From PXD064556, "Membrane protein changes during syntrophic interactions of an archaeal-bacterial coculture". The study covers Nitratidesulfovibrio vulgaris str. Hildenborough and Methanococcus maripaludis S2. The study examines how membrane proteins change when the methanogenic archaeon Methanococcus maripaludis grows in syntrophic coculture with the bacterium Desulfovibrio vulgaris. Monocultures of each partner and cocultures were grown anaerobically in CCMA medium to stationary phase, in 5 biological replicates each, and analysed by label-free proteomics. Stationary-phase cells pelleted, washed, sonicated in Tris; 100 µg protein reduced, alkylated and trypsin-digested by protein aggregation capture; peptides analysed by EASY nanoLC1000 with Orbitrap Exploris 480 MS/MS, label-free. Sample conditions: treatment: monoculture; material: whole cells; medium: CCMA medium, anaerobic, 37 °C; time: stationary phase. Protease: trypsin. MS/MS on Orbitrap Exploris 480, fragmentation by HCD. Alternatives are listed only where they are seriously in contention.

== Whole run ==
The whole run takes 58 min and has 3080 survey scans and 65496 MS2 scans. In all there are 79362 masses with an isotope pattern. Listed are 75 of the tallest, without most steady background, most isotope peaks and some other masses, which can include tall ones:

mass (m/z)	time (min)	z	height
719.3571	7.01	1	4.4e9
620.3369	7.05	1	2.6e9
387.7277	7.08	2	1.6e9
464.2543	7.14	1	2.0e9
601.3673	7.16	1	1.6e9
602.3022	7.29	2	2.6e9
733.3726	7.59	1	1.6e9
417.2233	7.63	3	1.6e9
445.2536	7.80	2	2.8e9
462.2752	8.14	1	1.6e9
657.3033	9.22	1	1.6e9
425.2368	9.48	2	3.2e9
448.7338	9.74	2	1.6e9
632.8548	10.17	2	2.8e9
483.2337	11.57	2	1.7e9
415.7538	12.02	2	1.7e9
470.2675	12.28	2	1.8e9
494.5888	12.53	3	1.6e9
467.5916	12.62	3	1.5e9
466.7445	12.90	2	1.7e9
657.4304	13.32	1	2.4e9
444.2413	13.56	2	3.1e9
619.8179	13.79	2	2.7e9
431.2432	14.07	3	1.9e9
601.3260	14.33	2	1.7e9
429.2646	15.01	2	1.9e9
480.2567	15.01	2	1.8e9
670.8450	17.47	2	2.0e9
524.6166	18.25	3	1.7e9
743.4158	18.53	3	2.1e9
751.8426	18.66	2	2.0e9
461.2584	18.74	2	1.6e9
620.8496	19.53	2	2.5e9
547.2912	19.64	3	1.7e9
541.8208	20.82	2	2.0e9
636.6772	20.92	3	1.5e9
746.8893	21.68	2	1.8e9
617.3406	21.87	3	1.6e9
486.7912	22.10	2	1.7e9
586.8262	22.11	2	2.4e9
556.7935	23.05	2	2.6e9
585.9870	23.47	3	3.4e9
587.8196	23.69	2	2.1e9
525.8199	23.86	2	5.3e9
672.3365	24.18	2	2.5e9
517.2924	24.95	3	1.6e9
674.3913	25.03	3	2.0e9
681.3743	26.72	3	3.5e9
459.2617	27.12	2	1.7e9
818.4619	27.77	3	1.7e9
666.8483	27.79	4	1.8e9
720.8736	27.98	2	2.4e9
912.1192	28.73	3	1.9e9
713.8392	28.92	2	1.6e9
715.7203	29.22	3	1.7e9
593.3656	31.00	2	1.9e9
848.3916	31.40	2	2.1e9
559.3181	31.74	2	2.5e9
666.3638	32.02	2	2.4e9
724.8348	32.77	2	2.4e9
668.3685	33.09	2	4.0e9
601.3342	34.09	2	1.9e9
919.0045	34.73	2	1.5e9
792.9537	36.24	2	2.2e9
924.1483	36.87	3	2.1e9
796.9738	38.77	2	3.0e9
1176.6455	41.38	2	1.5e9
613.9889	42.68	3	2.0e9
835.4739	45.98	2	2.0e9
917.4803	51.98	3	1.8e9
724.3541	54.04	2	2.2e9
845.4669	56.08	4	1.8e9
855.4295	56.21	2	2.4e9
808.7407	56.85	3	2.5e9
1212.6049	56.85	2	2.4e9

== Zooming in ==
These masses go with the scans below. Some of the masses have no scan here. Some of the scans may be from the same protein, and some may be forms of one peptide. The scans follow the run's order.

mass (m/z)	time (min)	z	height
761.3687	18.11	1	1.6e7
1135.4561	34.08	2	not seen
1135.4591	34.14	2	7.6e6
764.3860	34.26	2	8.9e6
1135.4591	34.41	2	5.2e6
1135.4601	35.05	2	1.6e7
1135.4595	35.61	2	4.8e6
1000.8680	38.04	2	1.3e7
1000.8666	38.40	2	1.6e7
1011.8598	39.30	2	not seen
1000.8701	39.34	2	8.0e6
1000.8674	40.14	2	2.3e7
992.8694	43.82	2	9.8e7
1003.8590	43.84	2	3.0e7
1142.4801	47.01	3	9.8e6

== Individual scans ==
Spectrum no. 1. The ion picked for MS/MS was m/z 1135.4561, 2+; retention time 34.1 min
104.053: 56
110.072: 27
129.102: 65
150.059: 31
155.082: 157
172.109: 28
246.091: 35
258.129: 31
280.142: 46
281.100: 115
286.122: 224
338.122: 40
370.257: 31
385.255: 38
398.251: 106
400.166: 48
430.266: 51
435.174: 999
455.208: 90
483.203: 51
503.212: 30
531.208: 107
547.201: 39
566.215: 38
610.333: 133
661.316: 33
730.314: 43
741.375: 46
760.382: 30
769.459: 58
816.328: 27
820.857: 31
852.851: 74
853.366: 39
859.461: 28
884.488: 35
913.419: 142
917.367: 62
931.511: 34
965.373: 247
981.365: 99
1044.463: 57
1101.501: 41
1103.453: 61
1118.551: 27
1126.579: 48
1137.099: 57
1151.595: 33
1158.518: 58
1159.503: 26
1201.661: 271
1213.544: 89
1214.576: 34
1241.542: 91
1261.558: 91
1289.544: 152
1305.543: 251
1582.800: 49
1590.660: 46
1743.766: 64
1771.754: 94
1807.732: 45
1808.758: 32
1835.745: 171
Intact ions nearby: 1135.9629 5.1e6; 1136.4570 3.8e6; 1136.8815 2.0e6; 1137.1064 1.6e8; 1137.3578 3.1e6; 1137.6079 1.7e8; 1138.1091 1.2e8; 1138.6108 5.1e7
Identified fragments: 150.06 [y1 +M], 281.10 [y2 +M], 338.12 [y3 +G], 435.17 [y4 +P], 566.22 [y5 +M], 965.37 [y10], 398.25 [b4], 610.33 [b6 +PD], 741.38 [b7 +M], 913.42 [b9 +GD], 1044.46 [b10 +M], 1158.52 [b12 +GG], 1305.54 [b13 +M(ox)], 730.31 [b15^2 +PG], 1590.66 [b16 +M], 852.85 [b18^2 +GG], 1835.75 [b19 +M], 1241.54 [b13-CH4SO], 1771.75 [b19-CH4SO], 370.26 [a4], 1103.45 [parent-CH4SO^2], 155.08 [int(PG)], 246.09 [int(MGG)], 286.12 [int(PGM)], 400.17 [int(PGMGG)], 531.21 [int(PGMGGM)], 104.05 [immonium M]
Peptide candidates:
1. LRGAPDMGDMGGM(ox)PGMGGMPGMM | highly likely
Source protein: Thermosome subunit (groL, A0A2L1CBG1)

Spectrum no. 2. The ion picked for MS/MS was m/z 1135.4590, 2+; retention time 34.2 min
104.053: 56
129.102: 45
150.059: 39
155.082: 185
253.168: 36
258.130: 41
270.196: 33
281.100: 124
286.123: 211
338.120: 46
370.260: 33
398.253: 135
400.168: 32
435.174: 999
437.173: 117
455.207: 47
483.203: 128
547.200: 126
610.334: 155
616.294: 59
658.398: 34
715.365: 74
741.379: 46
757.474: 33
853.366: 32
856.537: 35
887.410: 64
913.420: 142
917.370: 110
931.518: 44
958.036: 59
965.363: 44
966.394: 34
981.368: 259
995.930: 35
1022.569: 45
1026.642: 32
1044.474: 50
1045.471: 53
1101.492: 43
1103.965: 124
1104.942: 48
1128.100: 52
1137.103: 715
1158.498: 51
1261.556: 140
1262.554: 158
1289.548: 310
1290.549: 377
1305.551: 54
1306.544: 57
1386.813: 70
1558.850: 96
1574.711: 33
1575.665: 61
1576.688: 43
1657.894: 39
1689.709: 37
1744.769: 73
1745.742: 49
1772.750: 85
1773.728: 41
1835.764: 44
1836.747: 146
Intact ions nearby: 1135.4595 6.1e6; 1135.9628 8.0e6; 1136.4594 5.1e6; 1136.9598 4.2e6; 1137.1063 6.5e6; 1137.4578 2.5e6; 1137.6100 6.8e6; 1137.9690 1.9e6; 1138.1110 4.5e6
The same precursor as scan 1 and at about the same time. A modification may sit on another residue here, which would move the fragments between the two sites. The peaks in common include scan 1's b9, b10, b12, b19, y1, y2, y3 and y4.
Identified fragments: 150.06 [y1 +M], 281.10 [y2 +M], 338.12 [y3 +G], 435.17 [y4 +P], 981.37 [y10], 270.20 [b2 +LR], 398.25 [b4 +GA], 610.33 [b6 +PD], 741.38 [b7 +M], 913.42 [b9 +GD], 1044.47 [b10 +M], 1101.49 [b11 +G], 1158.50 [b12 +G], 1289.55 [b13 +M], 1835.76 [b19], 917.37 [y10-CH4SO], 253.17 [b2-NH3], 370.26 [a4], 1261.56 [a13], 286.12 [int(GMP)], 547.20 [int(PGM(ox)GGM)], 104.05 [immonium M], 1045.47 [b10 isotope], 1262.55 [a13 isotope], 1290.55 [b13 isotope]
Peptide candidates:
1. LRGAPDMGDMGGMPGM(ox)GGMPGMM | about even
2. LRGAPDMGDMGGMPGMGGM(ox)PGMM | less likely
The fragments leave the site open.
Source protein: Thermosome subunit (groL, A0A2L1CBG1)

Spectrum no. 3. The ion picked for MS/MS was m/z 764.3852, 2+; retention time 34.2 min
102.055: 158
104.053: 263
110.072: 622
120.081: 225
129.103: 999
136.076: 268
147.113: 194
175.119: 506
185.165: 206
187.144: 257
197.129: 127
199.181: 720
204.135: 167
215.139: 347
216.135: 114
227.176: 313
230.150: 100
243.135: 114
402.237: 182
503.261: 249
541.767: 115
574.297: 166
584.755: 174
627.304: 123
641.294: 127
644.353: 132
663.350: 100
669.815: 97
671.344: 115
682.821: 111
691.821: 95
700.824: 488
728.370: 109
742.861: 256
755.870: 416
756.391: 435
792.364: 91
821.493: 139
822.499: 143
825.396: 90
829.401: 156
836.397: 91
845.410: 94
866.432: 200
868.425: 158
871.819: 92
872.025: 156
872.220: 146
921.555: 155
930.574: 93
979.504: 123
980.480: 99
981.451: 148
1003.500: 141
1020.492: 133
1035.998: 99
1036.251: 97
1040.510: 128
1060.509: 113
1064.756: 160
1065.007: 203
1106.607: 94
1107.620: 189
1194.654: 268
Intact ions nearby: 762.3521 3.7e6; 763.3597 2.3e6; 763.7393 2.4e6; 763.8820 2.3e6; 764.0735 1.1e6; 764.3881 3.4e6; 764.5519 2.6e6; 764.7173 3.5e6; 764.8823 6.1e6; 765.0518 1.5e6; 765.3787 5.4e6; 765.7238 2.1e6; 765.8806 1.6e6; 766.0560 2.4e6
Identified fragments: no ion series assigned
Peptide candidates: no confident match

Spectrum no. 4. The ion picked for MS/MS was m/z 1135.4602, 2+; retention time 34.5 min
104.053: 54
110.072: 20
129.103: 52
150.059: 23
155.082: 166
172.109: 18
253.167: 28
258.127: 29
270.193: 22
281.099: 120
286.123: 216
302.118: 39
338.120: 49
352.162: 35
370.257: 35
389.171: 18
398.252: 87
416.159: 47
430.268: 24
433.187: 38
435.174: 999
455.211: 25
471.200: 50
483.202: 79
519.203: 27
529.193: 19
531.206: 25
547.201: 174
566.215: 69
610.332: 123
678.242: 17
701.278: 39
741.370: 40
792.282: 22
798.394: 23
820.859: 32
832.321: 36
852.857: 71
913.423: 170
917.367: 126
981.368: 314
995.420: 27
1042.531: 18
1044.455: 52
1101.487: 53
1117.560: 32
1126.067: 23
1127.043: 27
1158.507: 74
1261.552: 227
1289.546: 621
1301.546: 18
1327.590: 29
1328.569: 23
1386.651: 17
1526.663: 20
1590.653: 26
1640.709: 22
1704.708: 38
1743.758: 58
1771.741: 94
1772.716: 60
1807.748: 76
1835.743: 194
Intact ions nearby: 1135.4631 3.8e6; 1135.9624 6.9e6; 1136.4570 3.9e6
Same precursor as scan 1 and at about the same time. A modification may sit on another residue here, which would move the fragments between the two sites. Shared peaks include that scan's b16, b18^2, b19, y1, y2, y3, y4 and y5.
Identified fragments: 150.06 [y1 +M], 281.10 [y2 +M], 338.12 [y3 +G], 435.17 [y4 +P], 566.22 [y5 +M], 981.37 [y10], 270.19 [b2 +LR], 398.25 [b4 +GA], 610.33 [b6 +PD], 741.37 [b7 +M], 798.39 [b8 +G], 913.42 [b9 +D], 1044.46 [b10 +M], 1101.49 [b11 +G], 1158.51 [b12 +G], 1289.55 [b13 +M], 1590.65 [b16 +PGM(ox)], 1704.71 [b18 +GG], 852.86 [b18^2], 1835.74 [b19 +M], 995.42 [b21^2 +PG], 917.37 [y10-CH4SO], 253.17 [b2-NH3], 1526.66 [b16-CH4SO], 1640.71 [b18-CH4SO], 1771.74 [b19-CH4SO], 370.26 [a4], 1261.55 [a13], 1807.75 [a19], 155.08 [int(PG)], 286.12 [int(GMP)], 302.12 [int(PGM(ox))], 416.16 [int(PGM(ox)GG)], 547.20 [int(PGM(ox)GGM)], 104.05 [immonium M]
Peptide candidates:
1. LRGAPDMGDMGGMPGM(ox)GGMPGMM | almost certain
Source protein: Thermosome subunit (groL, A0A2L1CBG1)

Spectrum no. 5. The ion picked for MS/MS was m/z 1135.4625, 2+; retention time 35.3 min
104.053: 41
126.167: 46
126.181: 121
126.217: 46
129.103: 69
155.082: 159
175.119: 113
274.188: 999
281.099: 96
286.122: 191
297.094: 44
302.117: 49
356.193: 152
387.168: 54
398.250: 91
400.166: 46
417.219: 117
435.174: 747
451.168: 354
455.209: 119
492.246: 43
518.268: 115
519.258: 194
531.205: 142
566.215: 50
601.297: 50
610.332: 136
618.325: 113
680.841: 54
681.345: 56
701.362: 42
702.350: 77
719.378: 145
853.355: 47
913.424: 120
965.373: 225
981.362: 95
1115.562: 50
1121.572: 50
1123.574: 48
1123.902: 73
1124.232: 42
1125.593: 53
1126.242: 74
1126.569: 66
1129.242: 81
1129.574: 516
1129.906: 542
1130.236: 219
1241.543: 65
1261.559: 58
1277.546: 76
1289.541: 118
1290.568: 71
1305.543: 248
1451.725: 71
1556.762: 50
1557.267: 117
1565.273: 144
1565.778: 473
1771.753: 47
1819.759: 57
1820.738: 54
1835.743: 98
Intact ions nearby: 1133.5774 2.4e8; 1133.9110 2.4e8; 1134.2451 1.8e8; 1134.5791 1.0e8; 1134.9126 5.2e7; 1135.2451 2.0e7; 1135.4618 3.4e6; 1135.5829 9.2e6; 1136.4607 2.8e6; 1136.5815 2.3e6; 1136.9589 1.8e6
Identified fragments: 281.10 [y2 +MM], 435.17 [y4 +PG], 566.22 [y5 +M], 965.37 [y10], 398.25 [b4], 610.33 [b6 +PD], 913.42 [b9 +MGD], 1305.54 [b13], 1835.74 [b19], 1241.54 [b13-CH4SO], 1771.75 [b19-CH4SO], 1277.55 [a13], 286.12 [int(PGM)], 302.12 [int(GM(ox)P)], 400.17 [int(PGMGG)], 531.21 [int(PGMGGM)], 104.05 [immonium M]
Peptide candidates:
1. LRGAPDMGDMGGM(ox)PGMGGMPGMM | about even
2. LRGAPDMGDM(ox)GGMPGMGGMPGMM | about even
The fragments leave the site open.
Source protein: Thermosome subunit (groL, A0A2L1CBG1)

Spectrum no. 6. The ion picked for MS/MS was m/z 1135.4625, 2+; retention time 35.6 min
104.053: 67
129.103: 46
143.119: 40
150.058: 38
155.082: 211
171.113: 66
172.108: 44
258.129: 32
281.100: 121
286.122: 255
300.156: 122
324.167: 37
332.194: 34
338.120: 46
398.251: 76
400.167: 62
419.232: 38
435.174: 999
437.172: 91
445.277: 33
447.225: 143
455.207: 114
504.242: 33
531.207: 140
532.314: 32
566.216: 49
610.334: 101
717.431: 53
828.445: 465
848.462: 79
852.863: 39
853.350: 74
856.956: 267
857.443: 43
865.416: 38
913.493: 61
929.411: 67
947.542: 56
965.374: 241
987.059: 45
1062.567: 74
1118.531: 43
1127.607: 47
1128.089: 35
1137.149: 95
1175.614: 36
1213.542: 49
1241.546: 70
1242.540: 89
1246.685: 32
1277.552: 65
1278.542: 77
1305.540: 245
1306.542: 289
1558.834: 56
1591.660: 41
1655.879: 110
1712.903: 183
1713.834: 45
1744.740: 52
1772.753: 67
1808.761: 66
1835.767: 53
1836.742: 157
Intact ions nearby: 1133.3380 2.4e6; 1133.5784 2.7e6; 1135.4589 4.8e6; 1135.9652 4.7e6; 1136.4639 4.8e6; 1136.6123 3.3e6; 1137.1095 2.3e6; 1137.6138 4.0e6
The same precursor as scan 4. A modification may sit on another residue here, which would move the fragments between the two sites. Shared peaks include that scan's b4, b6, b18^2, y1, y2, y3, y4 and y5.
Identified fragments: 150.06 [y1 +M], 281.10 [y2 +M], 338.12 [y3 +G], 435.17 [y4 +P], 566.22 [y5 +M], 965.37 [y10], 398.25 [b4], 610.33 [b6 +PD], 929.41 [b9 +M(ox)GD], 1305.54 [b13], 852.86 [b18^2], 865.42 [b9-CH4SO], 1241.55 [b13-CH4SO], 1277.55 [a13], 286.12 [int(GMP)], 400.17 [int(PGMGG)], 531.21 [int(PGMGGM)], 104.05 [immonium M], 1242.54 [b13-CH4SO isotope], 1306.54 [b13 isotope]
Peptide candidates:
1. LRGAPDM(ox)GDMGGMPGMGGMPGMM | more likely than not
2. LRGAPDMGDM(ox)GGMPGMGGMPGMM | less likely
The fragments leave the site open.
Source protein: Thermosome subunit (groL, A0A2L1CBG1)

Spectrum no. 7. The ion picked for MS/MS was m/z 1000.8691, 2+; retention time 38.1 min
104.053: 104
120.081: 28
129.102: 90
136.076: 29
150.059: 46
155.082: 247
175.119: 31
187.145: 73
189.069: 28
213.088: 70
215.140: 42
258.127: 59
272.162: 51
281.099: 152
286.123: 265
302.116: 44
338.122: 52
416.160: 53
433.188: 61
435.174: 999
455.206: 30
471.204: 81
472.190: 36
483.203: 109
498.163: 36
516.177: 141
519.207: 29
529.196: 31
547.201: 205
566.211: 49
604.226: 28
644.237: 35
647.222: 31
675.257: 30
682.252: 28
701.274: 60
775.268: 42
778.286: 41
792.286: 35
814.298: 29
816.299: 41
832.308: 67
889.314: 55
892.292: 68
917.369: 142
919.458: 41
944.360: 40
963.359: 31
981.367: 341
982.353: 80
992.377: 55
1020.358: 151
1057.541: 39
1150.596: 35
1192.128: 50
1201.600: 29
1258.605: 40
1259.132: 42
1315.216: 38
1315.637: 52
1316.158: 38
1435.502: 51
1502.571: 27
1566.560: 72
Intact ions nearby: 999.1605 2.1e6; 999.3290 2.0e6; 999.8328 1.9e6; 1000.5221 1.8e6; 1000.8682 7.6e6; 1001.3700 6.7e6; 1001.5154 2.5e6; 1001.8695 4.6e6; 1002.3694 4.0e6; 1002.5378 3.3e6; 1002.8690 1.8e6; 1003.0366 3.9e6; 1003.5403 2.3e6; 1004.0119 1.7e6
Compared with scan 1, this peptide measures about 269.17 Da lighter. Shared peaks include that scan's y1, y2, y3, y4 and y5. Moved by the same mass: that scan's b7 to 472.19 (b5 here), b9 to 644.24 (b7 here), b19 to 1566.56 (b17 here).
Identified fragments: 150.06 [y1 +M], 281.10 [y2 +M], 338.12 [y3 +G], 435.17 [y4 +P], 566.21 [y5 +M], 981.37 [y10], 472.19 [b5], 644.24 [b7 +GD], 775.27 [b8 +M], 832.31 [b9 +G], 889.31 [b10 +G], 1020.36 [b11 +M], 1435.50 [b16], 1566.56 [b17 +M], 917.37 [y10-CH4SO], 814.30 [b9-H2O], 155.08 [int(PG)], 189.07 [int(MG)], 213.09 [int(PD)], 286.12 [int(GMP)], 302.12 [int(PGM(ox))], 416.16 [int(PGM(ox)GG)], 516.18 [int(PDMGD)], 547.20 [int(PGM(ox)GGM)], 647.22 [int(PDMGDM)], 104.05 [immonium M]
Peptide candidates:
1. GAPDMGDMGGMPGM(ox)GGMPGMM | almost certain
Source protein: Thermosome subunit (groL, A0A2L1CBG1)

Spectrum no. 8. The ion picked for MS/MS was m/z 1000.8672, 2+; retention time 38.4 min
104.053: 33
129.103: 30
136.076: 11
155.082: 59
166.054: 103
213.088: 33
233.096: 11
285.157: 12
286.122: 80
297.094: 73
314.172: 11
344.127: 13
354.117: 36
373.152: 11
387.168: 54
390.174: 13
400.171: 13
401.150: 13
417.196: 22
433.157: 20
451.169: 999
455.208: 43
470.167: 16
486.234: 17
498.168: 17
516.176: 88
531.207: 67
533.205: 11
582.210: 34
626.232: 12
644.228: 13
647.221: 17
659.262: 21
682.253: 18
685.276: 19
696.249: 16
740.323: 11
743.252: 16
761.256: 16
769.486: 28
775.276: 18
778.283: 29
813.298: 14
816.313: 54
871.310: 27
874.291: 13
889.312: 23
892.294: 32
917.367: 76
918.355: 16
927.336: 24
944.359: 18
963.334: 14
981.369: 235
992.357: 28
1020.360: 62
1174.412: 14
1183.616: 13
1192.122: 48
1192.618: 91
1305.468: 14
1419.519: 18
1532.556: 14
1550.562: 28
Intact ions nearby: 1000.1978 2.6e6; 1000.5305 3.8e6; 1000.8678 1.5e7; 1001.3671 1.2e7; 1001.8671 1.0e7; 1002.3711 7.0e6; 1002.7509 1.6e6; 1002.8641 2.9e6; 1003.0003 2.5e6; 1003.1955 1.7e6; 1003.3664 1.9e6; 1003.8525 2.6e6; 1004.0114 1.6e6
The same precursor as scan 7 and at about the same time. A modification may sit on another residue here, which would move the fragments between the two sites. Recurring here: scan 7's b8, b10, b11 and y10.
Identified fragments: 166.05 [y1 +M(ox)], 297.09 [y2 +M], 354.12 [y3 +G], 451.17 [y4 +P], 582.21 [y5 +M], 696.25 [y7 +GG], 981.37 [y10 +PGM], 775.28 [b8], 889.31 [b10 +GG], 1020.36 [b11 +M], 1305.47 [b14 +PGM], 1419.52 [b16 +GG], 1550.56 [b17 +M], 233.10 [y2-CH4SO], 387.17 [y4-CH4SO], 433.16 [y4-H2O], 917.37 [y10-CH4SO], 871.31 [b10-H2O], 1532.56 [b17-H2O], 992.36 [parent-NH3^2], 155.08 [int(PG)], 213.09 [int(PD)], 286.12 [int(GMP)], 344.13 [int(PDM)], 401.15 [int(PDMG)], 516.18 [int(PDMGD)], 531.21 [int(PGMGGM)], 647.22 [int(PDMGDM)], 104.05 [immonium M]
Peptide candidates:
1. GAPDMGDMGGMPGMGGMPGMM(ox) | highly likely
2. GAPDMGDMGGMPGMGGMPGM(ox)M | less likely
The fragments leave the site open.
Source protein: Thermosome subunit (groL, A0A2L1CBG1)

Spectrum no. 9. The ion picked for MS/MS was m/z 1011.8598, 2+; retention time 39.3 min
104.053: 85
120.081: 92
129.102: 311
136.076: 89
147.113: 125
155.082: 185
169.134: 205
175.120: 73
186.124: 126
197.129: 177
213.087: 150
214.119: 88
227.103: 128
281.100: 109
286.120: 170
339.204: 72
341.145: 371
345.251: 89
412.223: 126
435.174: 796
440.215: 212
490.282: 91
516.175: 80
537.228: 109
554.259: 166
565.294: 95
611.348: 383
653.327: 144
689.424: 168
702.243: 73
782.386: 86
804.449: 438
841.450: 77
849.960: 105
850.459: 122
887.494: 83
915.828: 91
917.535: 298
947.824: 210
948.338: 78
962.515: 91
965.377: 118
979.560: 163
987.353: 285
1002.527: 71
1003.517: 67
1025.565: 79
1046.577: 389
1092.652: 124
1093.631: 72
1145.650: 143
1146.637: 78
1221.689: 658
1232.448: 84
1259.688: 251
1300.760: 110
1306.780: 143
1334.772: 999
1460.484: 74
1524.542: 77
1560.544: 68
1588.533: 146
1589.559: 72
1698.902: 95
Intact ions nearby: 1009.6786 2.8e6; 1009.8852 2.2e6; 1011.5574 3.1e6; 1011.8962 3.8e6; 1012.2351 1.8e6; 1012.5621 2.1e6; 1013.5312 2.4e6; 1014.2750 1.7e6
Identified fragments: no ion series assigned
Peptide candidates: none found

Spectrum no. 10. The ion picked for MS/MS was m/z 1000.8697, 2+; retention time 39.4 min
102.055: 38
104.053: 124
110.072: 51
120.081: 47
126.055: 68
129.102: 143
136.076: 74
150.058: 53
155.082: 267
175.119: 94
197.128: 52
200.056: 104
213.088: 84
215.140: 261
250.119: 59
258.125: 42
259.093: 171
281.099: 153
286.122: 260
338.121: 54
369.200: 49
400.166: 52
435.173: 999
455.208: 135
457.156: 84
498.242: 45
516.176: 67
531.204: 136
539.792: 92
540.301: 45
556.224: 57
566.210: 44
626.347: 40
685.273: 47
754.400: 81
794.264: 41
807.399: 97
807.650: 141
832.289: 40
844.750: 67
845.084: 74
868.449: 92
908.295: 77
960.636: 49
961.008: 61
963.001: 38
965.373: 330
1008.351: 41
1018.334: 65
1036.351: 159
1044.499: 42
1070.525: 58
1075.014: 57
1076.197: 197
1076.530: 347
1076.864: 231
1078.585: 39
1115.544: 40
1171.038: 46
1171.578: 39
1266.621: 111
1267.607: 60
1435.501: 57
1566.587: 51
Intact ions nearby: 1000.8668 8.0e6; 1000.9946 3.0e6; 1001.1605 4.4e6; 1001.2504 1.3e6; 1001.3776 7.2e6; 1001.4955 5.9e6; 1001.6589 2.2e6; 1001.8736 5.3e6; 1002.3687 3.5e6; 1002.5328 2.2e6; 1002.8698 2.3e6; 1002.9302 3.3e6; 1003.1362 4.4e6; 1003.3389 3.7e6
The same precursor as scan 7. A modification may sit on another residue here, which would move the fragments between the two sites. The peaks in common include that scan's b9, b16, y1, y2, y3, y4 and y5.
Identified fragments: 150.06 [y1 +M], 281.10 [y2 +M], 338.12 [y3 +G], 435.17 [y4 +P], 566.21 [y5 +M], 965.37 [y10], 832.29 [b9], 1036.35 [b11 +GM(ox)], 1435.50 [b16], 1018.33 [b11-H2O], 1008.35 [a11], 286.12 [int(PGM)], 400.17 [int(PGMGG)], 516.18 [int(PDMGD)], 531.20 [int(PGMGGM)], 104.05 [immonium M]
Peptide candidates:
1. GAPDMGDMGGM(ox)PGMGGMPGMM | about even
2. GAPDMGDM(ox)GGMPGMGGMPGMM | less likely
3. GAPDM(ox)GDMGGMPGMGGMPGMM | less likely
The fragments leave the site open.
Source protein: Thermosome subunit (groL, A0A2L1CBG1)

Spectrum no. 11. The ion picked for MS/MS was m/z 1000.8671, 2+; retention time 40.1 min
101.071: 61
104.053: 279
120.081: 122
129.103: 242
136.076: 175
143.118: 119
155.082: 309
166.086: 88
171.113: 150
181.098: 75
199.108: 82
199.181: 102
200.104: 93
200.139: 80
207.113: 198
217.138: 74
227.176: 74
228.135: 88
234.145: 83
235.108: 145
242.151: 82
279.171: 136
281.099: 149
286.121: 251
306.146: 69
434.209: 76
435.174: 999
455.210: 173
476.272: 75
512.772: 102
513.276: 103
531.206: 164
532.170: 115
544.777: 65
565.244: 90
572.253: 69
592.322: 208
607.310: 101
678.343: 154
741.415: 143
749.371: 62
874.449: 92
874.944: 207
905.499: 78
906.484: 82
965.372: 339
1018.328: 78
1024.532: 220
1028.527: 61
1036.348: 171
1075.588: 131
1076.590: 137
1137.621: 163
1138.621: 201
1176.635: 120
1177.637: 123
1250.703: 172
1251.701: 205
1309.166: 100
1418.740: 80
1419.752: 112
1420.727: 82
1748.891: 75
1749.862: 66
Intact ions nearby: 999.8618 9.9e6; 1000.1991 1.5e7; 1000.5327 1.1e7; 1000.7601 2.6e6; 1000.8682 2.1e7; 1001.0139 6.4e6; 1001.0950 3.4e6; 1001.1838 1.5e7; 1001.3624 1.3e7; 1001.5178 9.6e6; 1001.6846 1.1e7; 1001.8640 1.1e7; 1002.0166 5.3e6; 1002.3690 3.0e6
Identified fragments: 281.10 [y2 +MM], 435.17 [y4 +PG], 965.37 [y10], 1036.35 [b11], 1018.33 [b11-H2O], 101.07 [a2], 286.12 [int(GMP)], 531.21 [int(PGMGGM)], 104.05 [immonium M]
Peptide candidates:
1. GAPDMGDM(ox)GGMPGMGGMPGMM | less likely
2. GAPDMGDMGGM(ox)PGMGGMPGMM | less likely
3. GAPDM(ox)GDMGGMPGMGGMPGMM | less likely
The fragments leave the site open.
Source protein: Thermosome subunit (groL, A0A2L1CBG1), if the peptide is right

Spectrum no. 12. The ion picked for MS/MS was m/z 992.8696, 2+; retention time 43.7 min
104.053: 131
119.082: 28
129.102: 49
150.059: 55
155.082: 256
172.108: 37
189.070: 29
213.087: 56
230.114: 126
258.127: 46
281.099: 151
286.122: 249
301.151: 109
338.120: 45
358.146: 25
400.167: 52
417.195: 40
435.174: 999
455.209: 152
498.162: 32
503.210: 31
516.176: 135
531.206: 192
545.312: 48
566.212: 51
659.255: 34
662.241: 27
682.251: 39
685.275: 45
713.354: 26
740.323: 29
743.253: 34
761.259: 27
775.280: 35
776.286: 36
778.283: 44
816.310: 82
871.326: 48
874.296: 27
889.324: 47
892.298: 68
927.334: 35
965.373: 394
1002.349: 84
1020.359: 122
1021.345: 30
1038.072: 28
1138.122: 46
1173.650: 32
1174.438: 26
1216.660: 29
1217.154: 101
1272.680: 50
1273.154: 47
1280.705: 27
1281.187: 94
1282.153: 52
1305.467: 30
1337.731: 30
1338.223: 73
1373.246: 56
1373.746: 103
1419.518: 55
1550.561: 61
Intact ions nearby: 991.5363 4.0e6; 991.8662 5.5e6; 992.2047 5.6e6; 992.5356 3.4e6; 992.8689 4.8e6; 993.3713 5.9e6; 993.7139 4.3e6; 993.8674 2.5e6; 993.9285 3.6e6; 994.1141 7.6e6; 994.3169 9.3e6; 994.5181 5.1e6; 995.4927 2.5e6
Compared with scan 8, the neutral mass is about 16.00 Da lighter. Shared peaks include scan 8's b8, b10, b11, b14, b16 and b17. Shifted by that mass: scan 8's y1 to 150.06, y2 to 281.10, y3 to 338.12, y4 to 435.17, y5 to 566.21.
Identified fragments: 150.06 [y1 +M], 281.10 [y2 +M], 338.12 [y3 +G], 435.17 [y4 +P], 566.21 [y5 +M], 965.37 [y10], 775.28 [b8], 889.32 [b10 +GG], 1020.36 [b11 +M], 1174.44 [b13 +PG], 1305.47 [b14 +M], 1419.52 [b16 +GG], 1550.56 [b17 +M], 1002.35 [b11-H2O], 155.08 [int(PG)], 189.07 [int(MG)], 213.09 [int(PD)], 286.12 [int(GMP)], 400.17 [int(PGMGG)], 516.18 [int(PDMGD)], 531.21 [int(PGMGGM)], 104.05 [immonium M]
Peptide candidates:
1. GAPDMGDMGGMPGMGGMPGMM | almost certain
Source protein: Thermosome subunit (groL, A0A2L1CBG1)

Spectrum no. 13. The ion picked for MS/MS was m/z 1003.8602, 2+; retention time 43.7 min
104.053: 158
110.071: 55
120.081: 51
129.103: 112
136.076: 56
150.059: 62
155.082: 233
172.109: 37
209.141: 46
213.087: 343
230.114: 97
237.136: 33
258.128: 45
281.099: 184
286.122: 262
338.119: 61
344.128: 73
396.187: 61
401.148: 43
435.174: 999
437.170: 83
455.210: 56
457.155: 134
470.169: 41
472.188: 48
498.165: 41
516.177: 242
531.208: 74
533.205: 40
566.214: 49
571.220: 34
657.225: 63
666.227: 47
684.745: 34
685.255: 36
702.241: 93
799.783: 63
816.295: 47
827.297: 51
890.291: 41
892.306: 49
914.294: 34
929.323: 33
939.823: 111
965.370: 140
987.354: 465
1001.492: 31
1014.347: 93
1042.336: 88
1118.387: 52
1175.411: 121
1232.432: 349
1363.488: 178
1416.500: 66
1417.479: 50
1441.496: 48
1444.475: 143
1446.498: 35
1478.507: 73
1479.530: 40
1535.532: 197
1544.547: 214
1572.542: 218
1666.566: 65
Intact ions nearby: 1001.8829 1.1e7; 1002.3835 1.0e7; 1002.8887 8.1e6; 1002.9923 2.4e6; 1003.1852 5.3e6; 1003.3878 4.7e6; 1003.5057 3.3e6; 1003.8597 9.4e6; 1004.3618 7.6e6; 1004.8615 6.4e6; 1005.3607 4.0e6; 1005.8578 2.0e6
Identified fragments: no ion series assigned
Peptide candidates: no peptide assigned

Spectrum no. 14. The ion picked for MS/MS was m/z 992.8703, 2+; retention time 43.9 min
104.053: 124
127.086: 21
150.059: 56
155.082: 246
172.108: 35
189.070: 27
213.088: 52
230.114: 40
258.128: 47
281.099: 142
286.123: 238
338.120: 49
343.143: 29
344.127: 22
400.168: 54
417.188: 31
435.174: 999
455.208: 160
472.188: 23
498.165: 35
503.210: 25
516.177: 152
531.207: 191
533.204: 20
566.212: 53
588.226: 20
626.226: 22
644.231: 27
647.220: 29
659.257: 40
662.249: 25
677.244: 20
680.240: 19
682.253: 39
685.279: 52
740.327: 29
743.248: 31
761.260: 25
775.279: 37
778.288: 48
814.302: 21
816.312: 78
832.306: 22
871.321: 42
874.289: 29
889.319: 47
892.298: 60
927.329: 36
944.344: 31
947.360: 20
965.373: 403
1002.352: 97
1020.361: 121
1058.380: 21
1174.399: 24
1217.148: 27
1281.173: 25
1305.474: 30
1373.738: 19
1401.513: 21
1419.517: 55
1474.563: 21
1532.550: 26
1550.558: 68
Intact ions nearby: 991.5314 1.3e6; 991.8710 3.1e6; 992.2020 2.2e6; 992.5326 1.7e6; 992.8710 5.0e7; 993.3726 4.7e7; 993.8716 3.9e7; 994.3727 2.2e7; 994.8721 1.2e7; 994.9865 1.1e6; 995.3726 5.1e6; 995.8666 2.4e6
Same precursor as scan 12 and at about the same time. Recurring here: scan 12's b16, b17, y1, y2, y3, y4, y5 and y10.
Identified fragments: 150.06 [y1 +M], 281.10 [y2 +M], 338.12 [y3 +G], 435.17 [y4 +P], 566.21 [y5 +M], 965.37 [y10], 472.19 [b5], 644.23 [b7 +GD], 775.28 [b8 +M], 832.31 [b9 +G], 889.32 [b10 +G], 1020.36 [b11 +M], 1305.47 [b14 +PGM], 1419.52 [b16 +GG], 1550.56 [b17 +M], 626.23 [b7-H2O], 1002.35 [b11-H2O], 1401.51 [b16-H2O], 1532.55 [b17-H2O], 127.09 [int(PG-CO)], 155.08 [int(PG)], 189.07 [int(MG)], 213.09 [int(PD)], 286.12 [int(GMP)], 343.14 [int(GGMP)], 344.13 [int(PDM)], 400.17 [int(PGMGG)], 516.18 [int(PDMGD)], 531.21 [int(PGMGGM)], 647.22 [int(PDMGDM)], 104.05 [immonium M]
Peptide candidates:
1. GAPDMGDMGGMPGMGGMPGMM | almost certain
Source protein: Thermosome subunit (groL, A0A2L1CBG1)

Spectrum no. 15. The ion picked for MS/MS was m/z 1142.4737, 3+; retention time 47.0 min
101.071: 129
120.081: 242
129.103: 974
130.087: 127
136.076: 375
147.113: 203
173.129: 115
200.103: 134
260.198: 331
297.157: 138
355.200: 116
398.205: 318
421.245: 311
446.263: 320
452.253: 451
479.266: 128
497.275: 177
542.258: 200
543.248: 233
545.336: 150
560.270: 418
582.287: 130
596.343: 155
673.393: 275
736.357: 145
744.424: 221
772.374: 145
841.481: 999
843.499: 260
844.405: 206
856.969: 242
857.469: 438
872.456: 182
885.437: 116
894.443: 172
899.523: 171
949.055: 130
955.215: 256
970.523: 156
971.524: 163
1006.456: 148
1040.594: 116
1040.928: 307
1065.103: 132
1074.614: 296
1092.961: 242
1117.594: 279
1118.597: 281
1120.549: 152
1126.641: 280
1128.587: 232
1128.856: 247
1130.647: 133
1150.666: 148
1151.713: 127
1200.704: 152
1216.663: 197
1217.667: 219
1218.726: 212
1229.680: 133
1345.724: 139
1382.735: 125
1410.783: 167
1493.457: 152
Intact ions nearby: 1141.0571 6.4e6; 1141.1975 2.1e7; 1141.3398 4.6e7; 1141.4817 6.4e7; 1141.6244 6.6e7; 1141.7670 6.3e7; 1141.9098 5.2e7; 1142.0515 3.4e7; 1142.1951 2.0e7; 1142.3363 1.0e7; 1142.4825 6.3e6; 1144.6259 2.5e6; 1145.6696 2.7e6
Identified fragments: no ion series assigned
Peptide candidates: not identified

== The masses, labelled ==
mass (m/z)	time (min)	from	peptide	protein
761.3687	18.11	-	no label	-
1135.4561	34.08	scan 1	LRGAPDMGDMGGM(ox)PGMGGMPGMM	groL
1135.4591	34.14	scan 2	LRGAPDMGDMGGMPGM(ox)GGMPGMM (site uncertain)	groL
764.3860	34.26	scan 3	no label	-
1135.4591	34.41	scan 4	LRGAPDMGDMGGMPGM(ox)GGMPGMM	groL
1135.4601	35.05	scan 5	LRGAPDMGDMGGM(ox)PGMGGMPGMM (site uncertain)	groL
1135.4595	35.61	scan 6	LRGAPDM(ox)GDMGGMPGMGGMPGMM (site uncertain)	groL
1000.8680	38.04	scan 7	GAPDMGDMGGMPGM(ox)GGMPGMM	groL
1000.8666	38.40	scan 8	GAPDMGDMGGMPGMGGMPGMM(ox) (site uncertain)	groL
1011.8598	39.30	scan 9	no label	-
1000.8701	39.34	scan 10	GAPDMGDMGGM(ox)PGMGGMPGMM (site uncertain)	groL
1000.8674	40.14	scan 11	GAPDMGDM(ox)GGMPGMGGMPGMM (only a guess)	groL, if the peptide is right
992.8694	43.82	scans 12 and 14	GAPDMGDMGGMPGMGGMPGMM	groL
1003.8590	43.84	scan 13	no label	-
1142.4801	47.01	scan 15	no label	-

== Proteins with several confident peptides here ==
- Scans 1, 2, 4, 5, 6, 7, 8, 10, 12 and 14: 2 peptides of Thermosome subunit (groL, A0A2L1CBG1). These scans cover residues 521-543 of its 543 residues. Scan 11 may belong here too.